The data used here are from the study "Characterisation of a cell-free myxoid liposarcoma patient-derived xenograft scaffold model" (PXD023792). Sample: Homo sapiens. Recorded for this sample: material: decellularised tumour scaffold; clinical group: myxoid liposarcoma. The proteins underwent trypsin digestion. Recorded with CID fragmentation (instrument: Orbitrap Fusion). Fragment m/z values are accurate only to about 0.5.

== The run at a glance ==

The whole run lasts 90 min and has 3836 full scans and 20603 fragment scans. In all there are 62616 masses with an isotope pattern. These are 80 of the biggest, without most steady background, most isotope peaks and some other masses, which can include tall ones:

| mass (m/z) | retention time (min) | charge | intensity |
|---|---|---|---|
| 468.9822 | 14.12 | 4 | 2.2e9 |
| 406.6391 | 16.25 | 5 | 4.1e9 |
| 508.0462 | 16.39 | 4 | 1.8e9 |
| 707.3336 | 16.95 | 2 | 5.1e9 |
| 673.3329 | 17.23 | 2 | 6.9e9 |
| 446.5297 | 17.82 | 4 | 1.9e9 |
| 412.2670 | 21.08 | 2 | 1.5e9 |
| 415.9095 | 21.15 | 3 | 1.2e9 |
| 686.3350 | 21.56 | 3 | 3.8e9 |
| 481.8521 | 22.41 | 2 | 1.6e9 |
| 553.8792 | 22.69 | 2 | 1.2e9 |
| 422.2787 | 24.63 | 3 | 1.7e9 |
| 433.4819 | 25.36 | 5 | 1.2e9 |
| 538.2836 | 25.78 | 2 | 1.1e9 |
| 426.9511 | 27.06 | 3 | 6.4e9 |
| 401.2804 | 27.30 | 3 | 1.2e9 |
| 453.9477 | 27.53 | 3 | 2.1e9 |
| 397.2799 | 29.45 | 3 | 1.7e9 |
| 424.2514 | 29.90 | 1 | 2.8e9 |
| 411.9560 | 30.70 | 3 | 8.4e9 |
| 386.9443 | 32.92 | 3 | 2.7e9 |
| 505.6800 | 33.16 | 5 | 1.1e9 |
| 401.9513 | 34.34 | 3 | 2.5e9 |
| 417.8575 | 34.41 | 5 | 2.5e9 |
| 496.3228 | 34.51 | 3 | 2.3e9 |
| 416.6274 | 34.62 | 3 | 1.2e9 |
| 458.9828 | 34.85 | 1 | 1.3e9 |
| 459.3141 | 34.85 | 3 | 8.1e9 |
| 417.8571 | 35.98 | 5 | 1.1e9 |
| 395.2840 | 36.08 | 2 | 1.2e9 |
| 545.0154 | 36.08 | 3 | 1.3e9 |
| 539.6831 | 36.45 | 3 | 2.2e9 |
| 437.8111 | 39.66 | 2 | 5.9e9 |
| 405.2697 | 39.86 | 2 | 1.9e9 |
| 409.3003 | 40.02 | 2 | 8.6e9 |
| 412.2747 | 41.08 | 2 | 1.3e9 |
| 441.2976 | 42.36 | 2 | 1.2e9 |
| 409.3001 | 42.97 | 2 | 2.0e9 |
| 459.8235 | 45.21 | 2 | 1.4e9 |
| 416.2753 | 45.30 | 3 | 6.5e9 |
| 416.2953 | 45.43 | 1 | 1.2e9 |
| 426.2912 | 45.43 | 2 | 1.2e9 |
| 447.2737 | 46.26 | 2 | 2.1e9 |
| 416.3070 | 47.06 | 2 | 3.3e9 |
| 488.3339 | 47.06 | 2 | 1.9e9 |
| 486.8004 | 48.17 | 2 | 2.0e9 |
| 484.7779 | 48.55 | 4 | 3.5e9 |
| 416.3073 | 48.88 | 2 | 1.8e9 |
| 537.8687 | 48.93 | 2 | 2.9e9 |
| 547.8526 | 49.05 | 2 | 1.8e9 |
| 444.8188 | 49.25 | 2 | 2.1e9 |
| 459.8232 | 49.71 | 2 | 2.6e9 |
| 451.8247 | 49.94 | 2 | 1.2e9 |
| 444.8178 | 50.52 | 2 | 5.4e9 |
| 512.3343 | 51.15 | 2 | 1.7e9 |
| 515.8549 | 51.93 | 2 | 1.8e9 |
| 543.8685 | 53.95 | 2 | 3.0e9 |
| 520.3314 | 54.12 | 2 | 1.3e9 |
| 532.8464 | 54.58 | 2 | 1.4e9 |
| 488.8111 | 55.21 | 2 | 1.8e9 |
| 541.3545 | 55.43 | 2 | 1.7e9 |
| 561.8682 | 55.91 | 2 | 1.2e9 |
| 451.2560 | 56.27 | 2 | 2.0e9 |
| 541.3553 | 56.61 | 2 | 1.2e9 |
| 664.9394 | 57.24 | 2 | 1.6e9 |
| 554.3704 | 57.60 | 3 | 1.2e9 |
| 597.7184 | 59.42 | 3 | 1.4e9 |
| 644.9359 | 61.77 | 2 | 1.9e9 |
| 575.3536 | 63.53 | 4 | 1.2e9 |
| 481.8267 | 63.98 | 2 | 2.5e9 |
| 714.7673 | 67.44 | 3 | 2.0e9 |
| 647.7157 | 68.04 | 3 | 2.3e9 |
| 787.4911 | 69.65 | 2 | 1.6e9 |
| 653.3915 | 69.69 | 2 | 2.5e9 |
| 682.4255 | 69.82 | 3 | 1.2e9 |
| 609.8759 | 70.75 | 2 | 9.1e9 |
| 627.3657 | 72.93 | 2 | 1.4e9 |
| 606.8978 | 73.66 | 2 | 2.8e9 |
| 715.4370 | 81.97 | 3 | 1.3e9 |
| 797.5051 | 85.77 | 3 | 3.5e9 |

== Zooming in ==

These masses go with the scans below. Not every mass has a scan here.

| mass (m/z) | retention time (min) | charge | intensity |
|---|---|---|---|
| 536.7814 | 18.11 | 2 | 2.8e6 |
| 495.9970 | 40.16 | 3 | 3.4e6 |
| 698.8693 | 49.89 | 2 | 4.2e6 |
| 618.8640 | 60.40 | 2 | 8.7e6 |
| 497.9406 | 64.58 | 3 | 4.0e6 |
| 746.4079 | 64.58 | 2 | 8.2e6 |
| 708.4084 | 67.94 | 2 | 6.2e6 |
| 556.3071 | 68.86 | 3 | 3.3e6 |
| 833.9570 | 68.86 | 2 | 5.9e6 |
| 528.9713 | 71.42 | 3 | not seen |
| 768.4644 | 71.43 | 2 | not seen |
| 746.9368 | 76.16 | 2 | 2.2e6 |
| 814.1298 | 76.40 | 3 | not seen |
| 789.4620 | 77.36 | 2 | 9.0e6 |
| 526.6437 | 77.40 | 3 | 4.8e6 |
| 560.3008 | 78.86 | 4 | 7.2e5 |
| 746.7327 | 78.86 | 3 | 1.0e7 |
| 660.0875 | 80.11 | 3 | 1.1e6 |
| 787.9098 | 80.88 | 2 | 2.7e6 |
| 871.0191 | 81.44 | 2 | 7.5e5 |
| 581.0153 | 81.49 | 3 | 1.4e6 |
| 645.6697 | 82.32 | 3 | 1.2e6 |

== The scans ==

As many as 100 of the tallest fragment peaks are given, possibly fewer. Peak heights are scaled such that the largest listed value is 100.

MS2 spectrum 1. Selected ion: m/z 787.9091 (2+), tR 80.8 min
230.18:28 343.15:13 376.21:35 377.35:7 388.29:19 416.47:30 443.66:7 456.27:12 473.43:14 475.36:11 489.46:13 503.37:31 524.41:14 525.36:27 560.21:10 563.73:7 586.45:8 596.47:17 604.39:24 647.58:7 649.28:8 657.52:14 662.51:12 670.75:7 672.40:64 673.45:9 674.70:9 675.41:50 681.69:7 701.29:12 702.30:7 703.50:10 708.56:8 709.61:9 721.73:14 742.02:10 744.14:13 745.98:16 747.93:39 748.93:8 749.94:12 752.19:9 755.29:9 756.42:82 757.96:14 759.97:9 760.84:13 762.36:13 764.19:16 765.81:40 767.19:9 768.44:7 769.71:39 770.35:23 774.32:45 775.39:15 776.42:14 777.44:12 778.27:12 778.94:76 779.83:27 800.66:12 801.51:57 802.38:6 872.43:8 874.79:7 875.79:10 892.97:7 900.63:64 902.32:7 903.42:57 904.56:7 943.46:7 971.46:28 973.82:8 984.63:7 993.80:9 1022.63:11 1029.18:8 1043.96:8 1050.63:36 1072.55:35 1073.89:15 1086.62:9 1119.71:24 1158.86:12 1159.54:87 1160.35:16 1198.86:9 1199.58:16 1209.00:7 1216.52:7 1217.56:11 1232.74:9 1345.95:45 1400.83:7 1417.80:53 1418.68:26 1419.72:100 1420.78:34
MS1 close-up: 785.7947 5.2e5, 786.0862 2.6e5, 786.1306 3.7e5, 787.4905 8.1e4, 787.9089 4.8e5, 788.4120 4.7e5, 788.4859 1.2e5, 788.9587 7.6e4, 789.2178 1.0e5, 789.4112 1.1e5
Interpretation: (tmt)-WSTAVEFC(mmts)K(tmt) (prob. 0.99)
Ion assignments: 376.21 is y1 | 525.36 is y2 | 672.40 is y3 | 801.51 is y4 | 900.63 is y5 | 971.46 is y6 | 1072.55 is y7 | 1159.54 is y8 | 416.47 is b1 | 503.37 is b2 | 604.39 is b3 | 675.41 is b4 | 774.32 is b5 | 903.42 is b6 | 1050.63 is b7 | 1199.58 is b8 | 586.45 is b3-H2O | 657.52 is b4-H2O | 756.42 is b5-H2O | 388.29 is a1 | 475.36 is a2 | 778.94 is precursor-H2O²⁺ | 377.35 is y1 13C | 673.45 is y3 13C | 775.39 is b5 13C | 802.38 is y4 13C | 904.56 is b6 13C | 1160.35 is y8 13C

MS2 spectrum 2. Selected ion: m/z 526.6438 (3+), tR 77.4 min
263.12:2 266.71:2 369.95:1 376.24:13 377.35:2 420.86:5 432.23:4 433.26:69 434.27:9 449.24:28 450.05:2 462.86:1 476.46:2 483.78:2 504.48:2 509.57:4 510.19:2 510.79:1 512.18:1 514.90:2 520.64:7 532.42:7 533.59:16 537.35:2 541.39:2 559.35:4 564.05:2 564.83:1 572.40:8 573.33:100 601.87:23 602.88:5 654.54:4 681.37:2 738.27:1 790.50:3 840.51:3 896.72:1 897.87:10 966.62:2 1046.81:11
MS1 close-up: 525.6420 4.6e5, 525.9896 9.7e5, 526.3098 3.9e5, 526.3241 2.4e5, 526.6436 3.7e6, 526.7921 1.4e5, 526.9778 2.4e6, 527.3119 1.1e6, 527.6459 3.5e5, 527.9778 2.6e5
Interpretation: (tmt)-VVLLGEGC(mmts)VGK(tmt) (prob. 0.99)
Ion assignments: 376.24 is y1 | 433.26 is y2 | 532.42 is y3 | 266.71 is y3²⁺ | 681.37 is y4 | 541.39 is b3 | 654.54 is b4 | 840.51 is b6 | 420.86 is b6²⁺ | 897.87 is b7 | 449.24 is b7²⁺ | 1046.81 is b8 | 573.33 is b9²⁺ | 601.87 is b10²⁺ | 377.35 is y1 13C

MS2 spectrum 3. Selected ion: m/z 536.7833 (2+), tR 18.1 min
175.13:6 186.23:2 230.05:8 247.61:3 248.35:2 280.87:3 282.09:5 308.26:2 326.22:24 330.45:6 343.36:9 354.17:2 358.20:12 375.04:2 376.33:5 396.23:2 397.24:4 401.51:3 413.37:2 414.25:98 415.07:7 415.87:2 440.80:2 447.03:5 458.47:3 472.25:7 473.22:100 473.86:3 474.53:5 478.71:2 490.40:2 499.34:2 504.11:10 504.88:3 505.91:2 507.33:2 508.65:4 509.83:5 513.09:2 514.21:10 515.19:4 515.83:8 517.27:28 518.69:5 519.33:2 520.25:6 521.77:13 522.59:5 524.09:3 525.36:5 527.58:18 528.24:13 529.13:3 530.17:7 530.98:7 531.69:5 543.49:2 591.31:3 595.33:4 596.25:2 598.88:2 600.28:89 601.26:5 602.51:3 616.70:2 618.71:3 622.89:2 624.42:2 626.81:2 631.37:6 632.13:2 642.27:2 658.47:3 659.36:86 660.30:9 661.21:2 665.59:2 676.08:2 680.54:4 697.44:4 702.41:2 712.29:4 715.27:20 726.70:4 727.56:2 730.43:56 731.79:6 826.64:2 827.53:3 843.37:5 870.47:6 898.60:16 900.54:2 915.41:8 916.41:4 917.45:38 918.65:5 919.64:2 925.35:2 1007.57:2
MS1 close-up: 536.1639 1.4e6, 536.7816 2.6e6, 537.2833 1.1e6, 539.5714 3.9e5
Interpretation: (tmt)-QDGEAPAR (prob. 0.99)
Ion assignments: 175.13 is y1 | 343.36 is y3 | 414.25 is y4 | 600.28 is y6 | 715.27 is y7 | 358.20 is b1 | 473.22 is b2 | 530.17 is b3 | 659.36 is b4 | 730.43 is b5 | 827.53 is b6 | 898.60 is b7 | 326.22 is y3-NH3 | 397.24 is y4-NH3 | 525.36 is y5-H2O | 712.29 is b5-H2O | 527.58 is precursor-H2O²⁺ | 415.07 is y4 13C | 601.26 is y6 13C | 660.30 is b4 13C

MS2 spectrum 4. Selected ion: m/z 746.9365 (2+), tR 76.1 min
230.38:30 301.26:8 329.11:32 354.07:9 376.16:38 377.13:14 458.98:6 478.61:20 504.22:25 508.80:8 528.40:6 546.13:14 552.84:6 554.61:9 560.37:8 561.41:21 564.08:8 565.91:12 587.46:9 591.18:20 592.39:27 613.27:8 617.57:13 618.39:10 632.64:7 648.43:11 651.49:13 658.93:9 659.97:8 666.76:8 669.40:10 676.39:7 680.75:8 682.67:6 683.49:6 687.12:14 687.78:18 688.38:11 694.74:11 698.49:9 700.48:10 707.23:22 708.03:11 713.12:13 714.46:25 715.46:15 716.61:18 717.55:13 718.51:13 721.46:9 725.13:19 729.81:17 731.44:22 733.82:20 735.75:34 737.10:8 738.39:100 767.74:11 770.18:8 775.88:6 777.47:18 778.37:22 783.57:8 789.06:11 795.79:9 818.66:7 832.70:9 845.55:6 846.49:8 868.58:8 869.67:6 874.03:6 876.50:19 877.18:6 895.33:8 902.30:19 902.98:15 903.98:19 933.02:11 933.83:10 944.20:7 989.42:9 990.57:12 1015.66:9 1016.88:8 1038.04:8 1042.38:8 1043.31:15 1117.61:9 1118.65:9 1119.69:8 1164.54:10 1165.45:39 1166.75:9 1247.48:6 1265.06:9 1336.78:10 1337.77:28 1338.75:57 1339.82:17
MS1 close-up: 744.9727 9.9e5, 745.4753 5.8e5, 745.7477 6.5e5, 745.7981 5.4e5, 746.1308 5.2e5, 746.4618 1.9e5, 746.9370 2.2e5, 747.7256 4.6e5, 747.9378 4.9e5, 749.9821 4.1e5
Interpretation: (tmt)-VC(mmts)LGEVLQK(tmt) (prob. 0.99)
Ion assignments: 376.16 is y1 | 504.22 is y2 | 845.55 is y5 | 902.30 is y6 | 1015.66 is y7 | 1164.54 is y8 | 329.11 is b1 | 591.18 is b3 | 648.43 is b4 | 777.47 is b5 | 876.50 is b6 | 989.42 is b7 | 1117.61 is b8 | 301.26 is a1

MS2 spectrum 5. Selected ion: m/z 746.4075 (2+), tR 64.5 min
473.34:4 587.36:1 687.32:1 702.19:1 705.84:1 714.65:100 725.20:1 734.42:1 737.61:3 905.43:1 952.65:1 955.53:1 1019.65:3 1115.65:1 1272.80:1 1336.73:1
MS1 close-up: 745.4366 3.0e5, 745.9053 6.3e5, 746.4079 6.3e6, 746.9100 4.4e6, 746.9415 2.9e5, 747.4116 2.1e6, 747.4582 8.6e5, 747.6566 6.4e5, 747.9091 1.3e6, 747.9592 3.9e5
Interpretation: (tmt)-M(ox)YFAFNPK(tmt) (prob. 0.90)
Ion assignments: 473.34 is y2 | 587.36 is y3 | 687.32 is b3 | 905.43 is b5 | 1019.65 is b6 | 737.61 is precursor-H2O²⁺

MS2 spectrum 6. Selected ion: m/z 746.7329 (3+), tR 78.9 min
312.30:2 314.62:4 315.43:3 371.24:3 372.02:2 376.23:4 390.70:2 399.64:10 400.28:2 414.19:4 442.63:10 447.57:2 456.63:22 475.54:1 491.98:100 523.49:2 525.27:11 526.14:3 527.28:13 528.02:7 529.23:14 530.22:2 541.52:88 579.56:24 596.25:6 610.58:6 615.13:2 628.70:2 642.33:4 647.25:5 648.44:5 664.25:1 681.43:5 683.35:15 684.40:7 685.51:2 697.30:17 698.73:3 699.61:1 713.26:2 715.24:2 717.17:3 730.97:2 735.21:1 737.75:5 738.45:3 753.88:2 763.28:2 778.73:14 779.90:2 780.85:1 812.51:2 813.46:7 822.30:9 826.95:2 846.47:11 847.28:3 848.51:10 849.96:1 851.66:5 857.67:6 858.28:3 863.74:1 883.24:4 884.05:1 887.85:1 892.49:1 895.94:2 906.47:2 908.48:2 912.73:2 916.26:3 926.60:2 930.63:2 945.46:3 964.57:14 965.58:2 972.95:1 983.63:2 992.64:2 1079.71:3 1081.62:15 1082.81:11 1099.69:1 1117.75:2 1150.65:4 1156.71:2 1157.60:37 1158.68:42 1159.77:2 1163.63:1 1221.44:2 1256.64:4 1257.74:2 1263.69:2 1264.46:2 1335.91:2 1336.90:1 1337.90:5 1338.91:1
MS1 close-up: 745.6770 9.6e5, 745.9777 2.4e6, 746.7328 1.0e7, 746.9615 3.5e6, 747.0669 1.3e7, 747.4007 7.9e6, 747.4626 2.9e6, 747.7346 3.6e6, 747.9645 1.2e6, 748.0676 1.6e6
Interpretation: (tmt)-GFGHIGIAVPDVYSAC(mmts)K(tmt) (prob. 0.99)
Ion assignments: 376.23 is y1 | 525.27 is y2 | 596.25 is y3 | 683.35 is y4 | 846.47 is y5 | 945.46 is y6 | 1157.60 is y8 | 579.56 is y8²⁺ | 1256.64 is y9 | 371.24 is b5²⁺ | 399.64 is b6²⁺ | 456.63 is b7²⁺ | 491.98 is b8²⁺ | 1081.62 is b9 | 541.52 is b9²⁺ | 697.30 is b12²⁺ | 778.73 is b13²⁺ | 822.30 is b14²⁺ | 857.67 is b15²⁺ | 964.57 is b8-H2O | 848.51 is b15-H2O²⁺ | 526.14 is y2 13C | 684.40 is y4 13C | 847.28 is y5 13C | 965.58 is b8-H2O 13C | 1082.81 is b9 13C | 1257.74 is y9 13C

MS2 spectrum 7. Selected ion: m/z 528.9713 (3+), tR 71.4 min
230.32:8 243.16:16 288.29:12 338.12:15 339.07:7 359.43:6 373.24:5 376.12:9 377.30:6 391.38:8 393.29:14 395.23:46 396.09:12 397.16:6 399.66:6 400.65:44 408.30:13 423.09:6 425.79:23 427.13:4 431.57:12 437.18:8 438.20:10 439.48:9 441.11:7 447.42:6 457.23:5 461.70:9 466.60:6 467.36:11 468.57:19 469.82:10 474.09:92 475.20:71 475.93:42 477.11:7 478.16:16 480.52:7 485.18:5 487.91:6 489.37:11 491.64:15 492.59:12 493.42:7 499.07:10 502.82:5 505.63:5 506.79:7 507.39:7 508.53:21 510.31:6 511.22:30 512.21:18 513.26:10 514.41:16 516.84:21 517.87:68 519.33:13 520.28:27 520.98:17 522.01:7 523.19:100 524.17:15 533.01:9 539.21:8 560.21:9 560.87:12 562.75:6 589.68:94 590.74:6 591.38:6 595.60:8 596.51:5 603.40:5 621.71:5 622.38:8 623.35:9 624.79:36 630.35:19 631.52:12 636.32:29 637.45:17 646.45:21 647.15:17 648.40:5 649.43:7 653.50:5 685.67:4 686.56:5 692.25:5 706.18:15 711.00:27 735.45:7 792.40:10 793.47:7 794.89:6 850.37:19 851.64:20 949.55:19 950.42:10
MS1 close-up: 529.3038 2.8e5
Interpretation: (tmt)-TVSIYGVIQGYR (prob. 0.99)
Ion assignments: 338.12 is y2 | 395.23 is y3 | 523.19 is y4 | 636.32 is y5 | 735.45 is y6 | 792.40 is y7 | 478.16 is y8²⁺ | 630.35 is b4 | 850.37 is b6 | 425.79 is b6²⁺ | 949.55 is b7 | 624.79 is b10²⁺ | 489.37 is a3 | 396.09 is y3 13C | 524.17 is y4 13C | 950.42 is b7 13C

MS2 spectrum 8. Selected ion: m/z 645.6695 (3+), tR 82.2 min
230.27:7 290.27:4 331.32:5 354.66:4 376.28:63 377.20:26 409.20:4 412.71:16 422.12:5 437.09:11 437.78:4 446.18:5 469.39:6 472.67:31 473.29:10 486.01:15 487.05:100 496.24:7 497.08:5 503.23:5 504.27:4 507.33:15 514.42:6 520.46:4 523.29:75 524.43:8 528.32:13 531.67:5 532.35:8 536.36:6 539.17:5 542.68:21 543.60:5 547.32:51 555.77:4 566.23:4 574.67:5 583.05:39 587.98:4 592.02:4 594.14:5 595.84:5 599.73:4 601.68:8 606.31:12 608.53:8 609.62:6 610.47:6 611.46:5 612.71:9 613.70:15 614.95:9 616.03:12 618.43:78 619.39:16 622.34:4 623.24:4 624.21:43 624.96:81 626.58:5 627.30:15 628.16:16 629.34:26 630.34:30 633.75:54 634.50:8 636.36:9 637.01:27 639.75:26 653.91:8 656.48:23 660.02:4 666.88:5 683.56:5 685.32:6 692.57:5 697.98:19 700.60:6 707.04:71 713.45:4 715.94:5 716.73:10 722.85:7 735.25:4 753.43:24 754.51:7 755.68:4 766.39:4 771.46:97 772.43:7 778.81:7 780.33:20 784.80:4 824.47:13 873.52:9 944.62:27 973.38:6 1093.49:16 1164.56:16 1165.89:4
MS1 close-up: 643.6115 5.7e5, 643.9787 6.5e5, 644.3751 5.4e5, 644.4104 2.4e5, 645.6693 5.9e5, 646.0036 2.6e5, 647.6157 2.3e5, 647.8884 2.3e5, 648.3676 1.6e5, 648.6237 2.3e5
Interpretation: (tmt)-QGLTPFAC(mmts)AM(ox)TFK(tmt) (prob. 0.99)
Ion assignments: 376.28 is y1 | 523.29 is y2 | 624.21 is y3 | 771.46 is y4 | 496.24 is y6²⁺ | 653.91 is y9²⁺ | 528.32 is b3 | 629.34 is b4 | 873.52 is b6 | 944.62 is b7 | 472.67 is b7²⁺ | 1093.49 is b8 | 547.32 is b8²⁺ | 1164.56 is b9 | 583.05 is b9²⁺ | 656.48 is b10²⁺ | 707.04 is b11²⁺ | 606.31 is y3-H2O | 753.43 is y4-H2O | 824.47 is y5-H2O | 697.98 is b11-H2O²⁺ | 780.33 is b12²⁺ or y12-H2O²⁺ | 639.75 is precursor-H2O³⁺ | 524.43 is y2 13C | 754.51 is y4-H2O 13C | 772.43 is y4 13C

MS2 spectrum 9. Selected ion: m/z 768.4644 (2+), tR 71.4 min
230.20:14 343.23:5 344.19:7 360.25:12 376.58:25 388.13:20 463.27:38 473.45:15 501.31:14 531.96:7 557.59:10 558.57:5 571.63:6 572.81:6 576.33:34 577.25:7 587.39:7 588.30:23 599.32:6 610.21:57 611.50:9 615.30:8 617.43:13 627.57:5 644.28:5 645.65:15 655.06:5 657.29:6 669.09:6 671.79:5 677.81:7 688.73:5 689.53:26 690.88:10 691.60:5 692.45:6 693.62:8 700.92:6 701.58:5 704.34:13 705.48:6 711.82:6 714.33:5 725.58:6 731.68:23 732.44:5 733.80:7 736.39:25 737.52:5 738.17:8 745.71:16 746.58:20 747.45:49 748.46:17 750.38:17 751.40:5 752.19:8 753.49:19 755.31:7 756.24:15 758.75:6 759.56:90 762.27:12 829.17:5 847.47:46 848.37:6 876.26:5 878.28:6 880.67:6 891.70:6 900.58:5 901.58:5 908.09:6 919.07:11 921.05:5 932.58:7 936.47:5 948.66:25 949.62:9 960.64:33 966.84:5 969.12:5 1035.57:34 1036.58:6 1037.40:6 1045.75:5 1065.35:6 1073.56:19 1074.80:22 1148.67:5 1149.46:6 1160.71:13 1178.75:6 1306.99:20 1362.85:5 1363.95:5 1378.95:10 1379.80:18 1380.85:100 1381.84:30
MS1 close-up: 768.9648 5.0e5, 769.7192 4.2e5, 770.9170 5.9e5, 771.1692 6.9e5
Interpretation: no reliable match

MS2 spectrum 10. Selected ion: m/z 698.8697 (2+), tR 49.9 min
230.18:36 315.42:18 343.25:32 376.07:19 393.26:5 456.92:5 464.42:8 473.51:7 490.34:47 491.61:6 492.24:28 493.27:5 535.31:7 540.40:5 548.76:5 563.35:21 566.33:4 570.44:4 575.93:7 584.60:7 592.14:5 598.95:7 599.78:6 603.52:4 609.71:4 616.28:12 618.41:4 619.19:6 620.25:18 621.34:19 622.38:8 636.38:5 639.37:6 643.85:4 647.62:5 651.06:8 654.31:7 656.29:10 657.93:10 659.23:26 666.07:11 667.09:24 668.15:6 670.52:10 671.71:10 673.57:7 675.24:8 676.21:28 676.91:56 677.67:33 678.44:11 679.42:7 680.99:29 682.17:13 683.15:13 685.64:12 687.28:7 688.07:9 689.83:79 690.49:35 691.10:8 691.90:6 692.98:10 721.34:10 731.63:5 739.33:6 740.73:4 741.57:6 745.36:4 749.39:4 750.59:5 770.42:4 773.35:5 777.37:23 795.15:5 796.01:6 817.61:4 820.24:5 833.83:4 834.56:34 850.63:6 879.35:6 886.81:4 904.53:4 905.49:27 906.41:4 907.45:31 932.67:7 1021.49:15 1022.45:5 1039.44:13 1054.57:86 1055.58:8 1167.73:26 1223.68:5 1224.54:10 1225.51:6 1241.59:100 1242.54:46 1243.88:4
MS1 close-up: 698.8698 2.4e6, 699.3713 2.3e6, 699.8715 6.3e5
Interpretation: (tmt)-LC(mmts)AGTGENK(tmt) (prob. 0.99)
Ion assignments: 376.07 is y1 | 490.34 is y2 | 676.21 is y4 | 777.37 is y5 | 834.56 is y6 | 905.49 is y7 | 1054.57 is y8 | 343.25 is b1 | 492.24 is b2 | 563.35 is b3 | 620.25 is b4 | 721.34 is b5 | 907.45 is b7 | 1021.49 is b8 | 315.42 is a1 | 535.31 is a3 | 689.83 is precursor-H2O²⁺ | 493.27 is b2 13C | 906.41 is y7 13C | 1022.45 is b8 13C | 1055.58 is y8 13C

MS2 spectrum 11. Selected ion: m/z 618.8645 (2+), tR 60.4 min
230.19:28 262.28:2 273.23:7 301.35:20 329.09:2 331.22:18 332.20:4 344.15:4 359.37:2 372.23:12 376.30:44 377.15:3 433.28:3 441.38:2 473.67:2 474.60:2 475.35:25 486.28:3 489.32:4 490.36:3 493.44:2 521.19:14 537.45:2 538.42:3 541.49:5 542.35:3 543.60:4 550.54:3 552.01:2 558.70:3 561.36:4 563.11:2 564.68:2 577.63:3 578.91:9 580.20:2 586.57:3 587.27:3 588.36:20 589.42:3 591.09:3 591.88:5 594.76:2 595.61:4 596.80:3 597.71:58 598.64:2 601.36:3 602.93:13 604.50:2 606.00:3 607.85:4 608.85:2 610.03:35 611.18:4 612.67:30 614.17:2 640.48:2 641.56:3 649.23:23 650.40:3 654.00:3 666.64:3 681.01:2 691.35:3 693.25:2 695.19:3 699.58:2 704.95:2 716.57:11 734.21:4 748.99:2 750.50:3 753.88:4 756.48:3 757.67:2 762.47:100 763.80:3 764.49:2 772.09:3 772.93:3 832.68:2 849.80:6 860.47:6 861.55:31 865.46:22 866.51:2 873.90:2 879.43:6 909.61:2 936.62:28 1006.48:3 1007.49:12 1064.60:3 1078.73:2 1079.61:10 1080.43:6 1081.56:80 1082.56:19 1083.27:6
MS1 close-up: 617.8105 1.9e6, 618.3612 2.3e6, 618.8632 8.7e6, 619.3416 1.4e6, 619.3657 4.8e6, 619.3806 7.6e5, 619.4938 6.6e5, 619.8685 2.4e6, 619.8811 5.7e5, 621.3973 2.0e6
Interpretation: (tmt)-AAC(mmts)QLVK(tmt) (prob. 0.99)
Ion assignments: 376.30 is y1 | 475.35 is y2 | 588.36 is y3 | 716.57 is y4 | 865.46 is y5 | 936.62 is y6 | 301.35 is b1 | 372.23 is b2 | 521.19 is b3 | 649.23 is b4 | 762.47 is b5 | 861.55 is b6 | 273.23 is a1 | 610.03 is precursor-H2O²⁺ | 377.15 is y1 13C | 589.42 is y3 13C | 650.40 is b4 13C | 866.51 is y5 13C

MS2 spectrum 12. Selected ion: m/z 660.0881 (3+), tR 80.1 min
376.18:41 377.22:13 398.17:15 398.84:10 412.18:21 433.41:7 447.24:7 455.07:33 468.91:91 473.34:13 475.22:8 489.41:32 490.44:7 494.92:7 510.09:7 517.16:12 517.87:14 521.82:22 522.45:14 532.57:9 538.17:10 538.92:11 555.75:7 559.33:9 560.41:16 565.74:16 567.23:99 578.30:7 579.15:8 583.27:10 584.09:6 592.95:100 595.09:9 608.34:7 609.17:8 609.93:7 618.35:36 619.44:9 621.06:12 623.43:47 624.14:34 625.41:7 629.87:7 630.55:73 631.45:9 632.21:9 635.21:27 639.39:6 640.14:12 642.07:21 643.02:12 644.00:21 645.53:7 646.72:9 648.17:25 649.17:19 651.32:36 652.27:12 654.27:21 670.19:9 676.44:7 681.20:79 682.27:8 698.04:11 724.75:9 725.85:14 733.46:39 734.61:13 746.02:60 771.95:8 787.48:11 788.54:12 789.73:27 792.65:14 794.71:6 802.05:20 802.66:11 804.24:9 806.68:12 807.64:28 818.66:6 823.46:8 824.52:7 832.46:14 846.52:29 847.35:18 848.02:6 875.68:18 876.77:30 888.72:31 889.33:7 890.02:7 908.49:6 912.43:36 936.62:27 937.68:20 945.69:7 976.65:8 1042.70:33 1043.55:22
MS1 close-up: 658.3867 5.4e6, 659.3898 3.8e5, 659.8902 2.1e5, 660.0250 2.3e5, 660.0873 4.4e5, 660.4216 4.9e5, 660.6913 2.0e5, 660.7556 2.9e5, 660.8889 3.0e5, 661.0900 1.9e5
Interpretation: (tmt)-LRPNIIPVLDEIK(tmt) (prob. 0.99)
Ion assignments: 376.18 is y1 | 489.41 is y2 | 618.35 is y3 | 733.46 is y4 | 846.52 is y5 | 945.69 is y6 | 473.34 is y6²⁺ | 1042.70 is y7 | 521.82 is y7²⁺ | 635.21 is y9²⁺ | 818.66 is y12²⁺ | 823.46 is b5 | 936.62 is b6 | 468.91 is b6²⁺ | 567.23 is b8²⁺ | 623.43 is b9²⁺ | 681.20 is b10²⁺ | 802.05 is b12²⁺ | 377.22 is y1 13C | 490.44 is y2 13C | 619.44 is y3 13C | 734.61 is y4 13C | 847.35 is y5 13C | 937.68 is b6 13C | 1043.55 is y7 13C

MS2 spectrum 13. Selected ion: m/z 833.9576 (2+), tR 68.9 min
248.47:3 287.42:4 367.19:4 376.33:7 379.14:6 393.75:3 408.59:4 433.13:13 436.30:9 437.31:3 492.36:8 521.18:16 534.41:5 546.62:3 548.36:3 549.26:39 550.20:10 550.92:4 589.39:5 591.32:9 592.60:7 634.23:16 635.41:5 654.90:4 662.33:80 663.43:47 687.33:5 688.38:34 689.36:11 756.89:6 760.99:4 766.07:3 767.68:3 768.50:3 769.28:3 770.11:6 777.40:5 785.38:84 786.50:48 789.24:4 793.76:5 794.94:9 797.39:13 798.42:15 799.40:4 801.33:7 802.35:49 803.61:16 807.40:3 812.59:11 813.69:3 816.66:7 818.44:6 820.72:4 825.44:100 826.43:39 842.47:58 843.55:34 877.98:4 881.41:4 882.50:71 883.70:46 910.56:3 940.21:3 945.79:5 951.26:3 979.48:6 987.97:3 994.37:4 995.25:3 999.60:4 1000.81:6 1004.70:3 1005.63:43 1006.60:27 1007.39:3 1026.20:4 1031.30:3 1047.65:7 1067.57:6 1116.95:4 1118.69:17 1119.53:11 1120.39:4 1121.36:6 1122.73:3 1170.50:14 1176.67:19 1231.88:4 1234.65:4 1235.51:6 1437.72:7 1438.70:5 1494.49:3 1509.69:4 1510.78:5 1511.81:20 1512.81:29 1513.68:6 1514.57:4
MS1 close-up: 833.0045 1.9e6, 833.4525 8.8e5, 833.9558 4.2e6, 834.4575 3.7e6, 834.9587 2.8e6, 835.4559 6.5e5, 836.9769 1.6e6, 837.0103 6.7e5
Interpretation: (tmt)-GC(mmts)LLYGPPGTGK(tmt) (prob. 0.99)
Ion assignments: 376.33 is y1 | 433.13 is y2 | 534.41 is y3 | 591.32 is y4 | 688.38 is y5 | 785.38 is y6 | 842.47 is y7 | 1005.63 is y8 | 1118.69 is y9 | 436.30 is b2 | 549.26 is b3 | 662.33 is b4 | 882.50 is b6 | 979.48 is b7 | 1234.65 is b10 | 807.40 is b5-H2O | 521.18 is a3 | 634.23 is a4 | 797.39 is a5 | 437.31 is b2 13C | 550.20 is b3 13C | 689.36 is y5 13C | 786.50 is y6 13C | 843.55 is y7 13C | 883.70 is b6 13C | 1006.60 is y8 13C | 1119.53 is y9 13C

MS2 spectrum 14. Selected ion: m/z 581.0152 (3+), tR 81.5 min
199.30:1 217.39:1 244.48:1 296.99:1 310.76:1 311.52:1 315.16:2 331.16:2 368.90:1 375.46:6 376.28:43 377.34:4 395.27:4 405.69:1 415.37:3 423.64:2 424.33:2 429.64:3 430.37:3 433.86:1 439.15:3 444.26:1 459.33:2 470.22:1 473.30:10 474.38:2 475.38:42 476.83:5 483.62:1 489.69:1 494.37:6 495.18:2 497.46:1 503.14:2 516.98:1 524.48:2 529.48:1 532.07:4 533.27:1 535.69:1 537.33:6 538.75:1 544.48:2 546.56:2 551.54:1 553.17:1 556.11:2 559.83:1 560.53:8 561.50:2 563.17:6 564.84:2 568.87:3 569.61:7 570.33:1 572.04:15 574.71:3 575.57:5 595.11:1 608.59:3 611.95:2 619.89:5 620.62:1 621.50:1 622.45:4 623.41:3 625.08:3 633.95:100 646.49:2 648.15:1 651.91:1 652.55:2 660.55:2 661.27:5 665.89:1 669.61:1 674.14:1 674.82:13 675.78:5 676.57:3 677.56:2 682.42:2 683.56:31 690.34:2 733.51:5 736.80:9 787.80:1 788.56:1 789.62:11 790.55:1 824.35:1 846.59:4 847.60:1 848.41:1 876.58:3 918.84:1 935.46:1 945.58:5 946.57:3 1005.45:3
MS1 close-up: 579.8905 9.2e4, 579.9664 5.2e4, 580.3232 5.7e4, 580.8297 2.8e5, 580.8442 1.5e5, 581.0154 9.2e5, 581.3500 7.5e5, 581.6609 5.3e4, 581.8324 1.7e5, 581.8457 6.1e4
Interpretation: (tmt)-TVFVLSENFVK(tmt) (prob. 0.99)
Ion assignments: 376.28 is y1 | 475.38 is y2 | 622.45 is y3 | 476.83 is y6²⁺ | 331.16 is b1 | 430.37 is b2 | 789.62 is b5 | 395.27 is b5²⁺ | 876.58 is b6 | 560.53 is b8²⁺ | 633.95 is b9²⁺ | 683.56 is b10²⁺ | 494.37 is b7-H2O²⁺ | 674.82 is b10-H2O²⁺ or b10-NH3²⁺ | 377.34 is y1 13C | 790.55 is b5 13C

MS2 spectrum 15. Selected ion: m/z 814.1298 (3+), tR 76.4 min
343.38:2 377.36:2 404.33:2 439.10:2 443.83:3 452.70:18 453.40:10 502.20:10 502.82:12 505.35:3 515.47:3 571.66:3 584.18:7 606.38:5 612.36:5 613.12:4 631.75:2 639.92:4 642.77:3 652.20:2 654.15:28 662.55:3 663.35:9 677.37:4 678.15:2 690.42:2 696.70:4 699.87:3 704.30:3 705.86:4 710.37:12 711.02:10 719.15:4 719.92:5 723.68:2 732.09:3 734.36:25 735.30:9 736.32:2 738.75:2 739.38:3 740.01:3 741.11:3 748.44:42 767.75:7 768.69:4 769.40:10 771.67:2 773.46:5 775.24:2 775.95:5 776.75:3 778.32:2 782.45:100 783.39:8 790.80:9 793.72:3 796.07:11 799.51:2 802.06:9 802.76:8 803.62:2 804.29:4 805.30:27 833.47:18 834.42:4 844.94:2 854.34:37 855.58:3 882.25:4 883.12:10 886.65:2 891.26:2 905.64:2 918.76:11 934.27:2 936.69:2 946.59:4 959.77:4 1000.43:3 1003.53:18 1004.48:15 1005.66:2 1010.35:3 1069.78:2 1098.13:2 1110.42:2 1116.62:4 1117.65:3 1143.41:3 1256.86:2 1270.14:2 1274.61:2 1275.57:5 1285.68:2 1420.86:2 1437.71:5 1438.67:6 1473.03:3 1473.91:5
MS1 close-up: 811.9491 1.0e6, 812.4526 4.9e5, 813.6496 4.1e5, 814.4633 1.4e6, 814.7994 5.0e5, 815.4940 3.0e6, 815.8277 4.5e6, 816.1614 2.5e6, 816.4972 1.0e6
Interpretation: (tmt)-VLPIDHVYGTLGIVGATTTQR (prob. 0.99)
Ion assignments: 505.35 is y4 | 606.38 is y5 | 677.37 is y6 | 734.36 is y7 | 833.47 is y8 | 946.59 is y9 | 1116.62 is y11 | 1274.61 is y13 | 769.40 is y15²⁺ | 452.70 is b6²⁺ | 663.35 is b10²⁺ | 854.34 is b14²⁺ | 1069.78 is b19²⁺ | 654.15 is b10-H2O²⁺ | 502.20 is y10²⁺ or b7²⁺ | 710.37 is b11-H2O²⁺ or y14-H2O²⁺ | 1003.53 is y10 or b7 | 735.30 is y7 13C | 834.42 is y8 13C | 1117.65 is y11 13C

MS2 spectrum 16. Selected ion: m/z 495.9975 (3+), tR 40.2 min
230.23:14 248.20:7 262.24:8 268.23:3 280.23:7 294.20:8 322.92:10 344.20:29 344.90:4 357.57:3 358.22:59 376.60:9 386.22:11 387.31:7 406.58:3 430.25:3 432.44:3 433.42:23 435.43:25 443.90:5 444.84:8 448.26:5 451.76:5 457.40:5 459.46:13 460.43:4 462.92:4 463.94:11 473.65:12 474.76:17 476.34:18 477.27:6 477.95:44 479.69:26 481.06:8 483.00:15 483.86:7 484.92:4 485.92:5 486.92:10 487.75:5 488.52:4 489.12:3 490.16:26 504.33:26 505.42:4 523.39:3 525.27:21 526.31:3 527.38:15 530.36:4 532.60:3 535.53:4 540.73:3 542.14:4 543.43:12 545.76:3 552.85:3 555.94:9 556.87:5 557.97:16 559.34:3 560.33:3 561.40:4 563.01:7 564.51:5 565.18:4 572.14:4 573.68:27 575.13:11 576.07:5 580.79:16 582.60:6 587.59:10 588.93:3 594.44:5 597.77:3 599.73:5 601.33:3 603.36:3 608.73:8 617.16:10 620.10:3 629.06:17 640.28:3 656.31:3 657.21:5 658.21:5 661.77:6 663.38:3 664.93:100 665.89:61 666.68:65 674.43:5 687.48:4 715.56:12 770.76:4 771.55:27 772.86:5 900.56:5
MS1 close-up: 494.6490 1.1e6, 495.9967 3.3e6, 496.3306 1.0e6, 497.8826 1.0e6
Interpretation: (tmt)-K(tmt)GAPGLAGK(tmt) (prob. 0.99)
Ion assignments: 433.42 is y2 | 504.33 is y3 | 674.43 is y5 | 771.55 is y6 | 386.22 is y6²⁺ | 587.59 is b1 | 322.92 is b2²⁺ | 715.56 is b3 | 435.43 is b5²⁺ | 527.38 is b7²⁺ | 555.94 is b8²⁺ | 483.00 is b6-H2O²⁺ | 358.22 is y1-H2O or b3²⁺ | 490.16 is precursor-H2O³⁺ | 505.42 is y3 13C

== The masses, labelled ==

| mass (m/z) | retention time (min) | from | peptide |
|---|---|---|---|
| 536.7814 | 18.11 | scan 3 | (tmt)-QDGEAPAR |
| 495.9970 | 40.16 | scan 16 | (tmt)-K(tmt)GAPGLAGK(tmt) |
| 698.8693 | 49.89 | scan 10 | (tmt)-LC(mmts)AGTGENK(tmt) |
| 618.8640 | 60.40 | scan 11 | (tmt)-AAC(mmts)QLVK(tmt) |
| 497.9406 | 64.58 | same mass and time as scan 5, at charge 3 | (tmt)-M(ox)YFAFNPK(tmt) |
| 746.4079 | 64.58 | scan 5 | (tmt)-M(ox)YFAFNPK(tmt) |
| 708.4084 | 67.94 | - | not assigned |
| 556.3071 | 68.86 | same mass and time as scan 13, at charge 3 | (tmt)-GC(mmts)LLYGPPGTGK(tmt) |
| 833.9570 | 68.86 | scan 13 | (tmt)-GC(mmts)LLYGPPGTGK(tmt) |
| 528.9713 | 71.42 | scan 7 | (tmt)-TVSIYGVIQGYR |
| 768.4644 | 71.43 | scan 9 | not assigned |
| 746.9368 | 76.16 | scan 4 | (tmt)-VC(mmts)LGEVLQK(tmt) |
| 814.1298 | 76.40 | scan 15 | (tmt)-VLPIDHVYGTLGIVGATTTQR |
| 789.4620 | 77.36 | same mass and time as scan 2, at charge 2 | (tmt)-VVLLGEGC(mmts)VGK(tmt) |
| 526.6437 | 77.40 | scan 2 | (tmt)-VVLLGEGC(mmts)VGK(tmt) |
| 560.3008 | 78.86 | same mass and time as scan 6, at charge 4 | (tmt)-GFGHIGIAVPDVYSAC(mmts)K(tmt) |
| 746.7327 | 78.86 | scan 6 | (tmt)-GFGHIGIAVPDVYSAC(mmts)K(tmt) |
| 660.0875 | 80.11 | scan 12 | (tmt)-LRPNIIPVLDEIK(tmt) |
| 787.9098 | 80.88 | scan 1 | (tmt)-WSTAVEFC(mmts)K(tmt) |
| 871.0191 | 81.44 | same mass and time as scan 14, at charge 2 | (tmt)-TVFVLSENFVK(tmt) |
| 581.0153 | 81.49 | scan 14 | (tmt)-TVFVLSENFVK(tmt) |
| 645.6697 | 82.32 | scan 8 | (tmt)-QGLTPFAC(mmts)AM(ox)TFK(tmt) |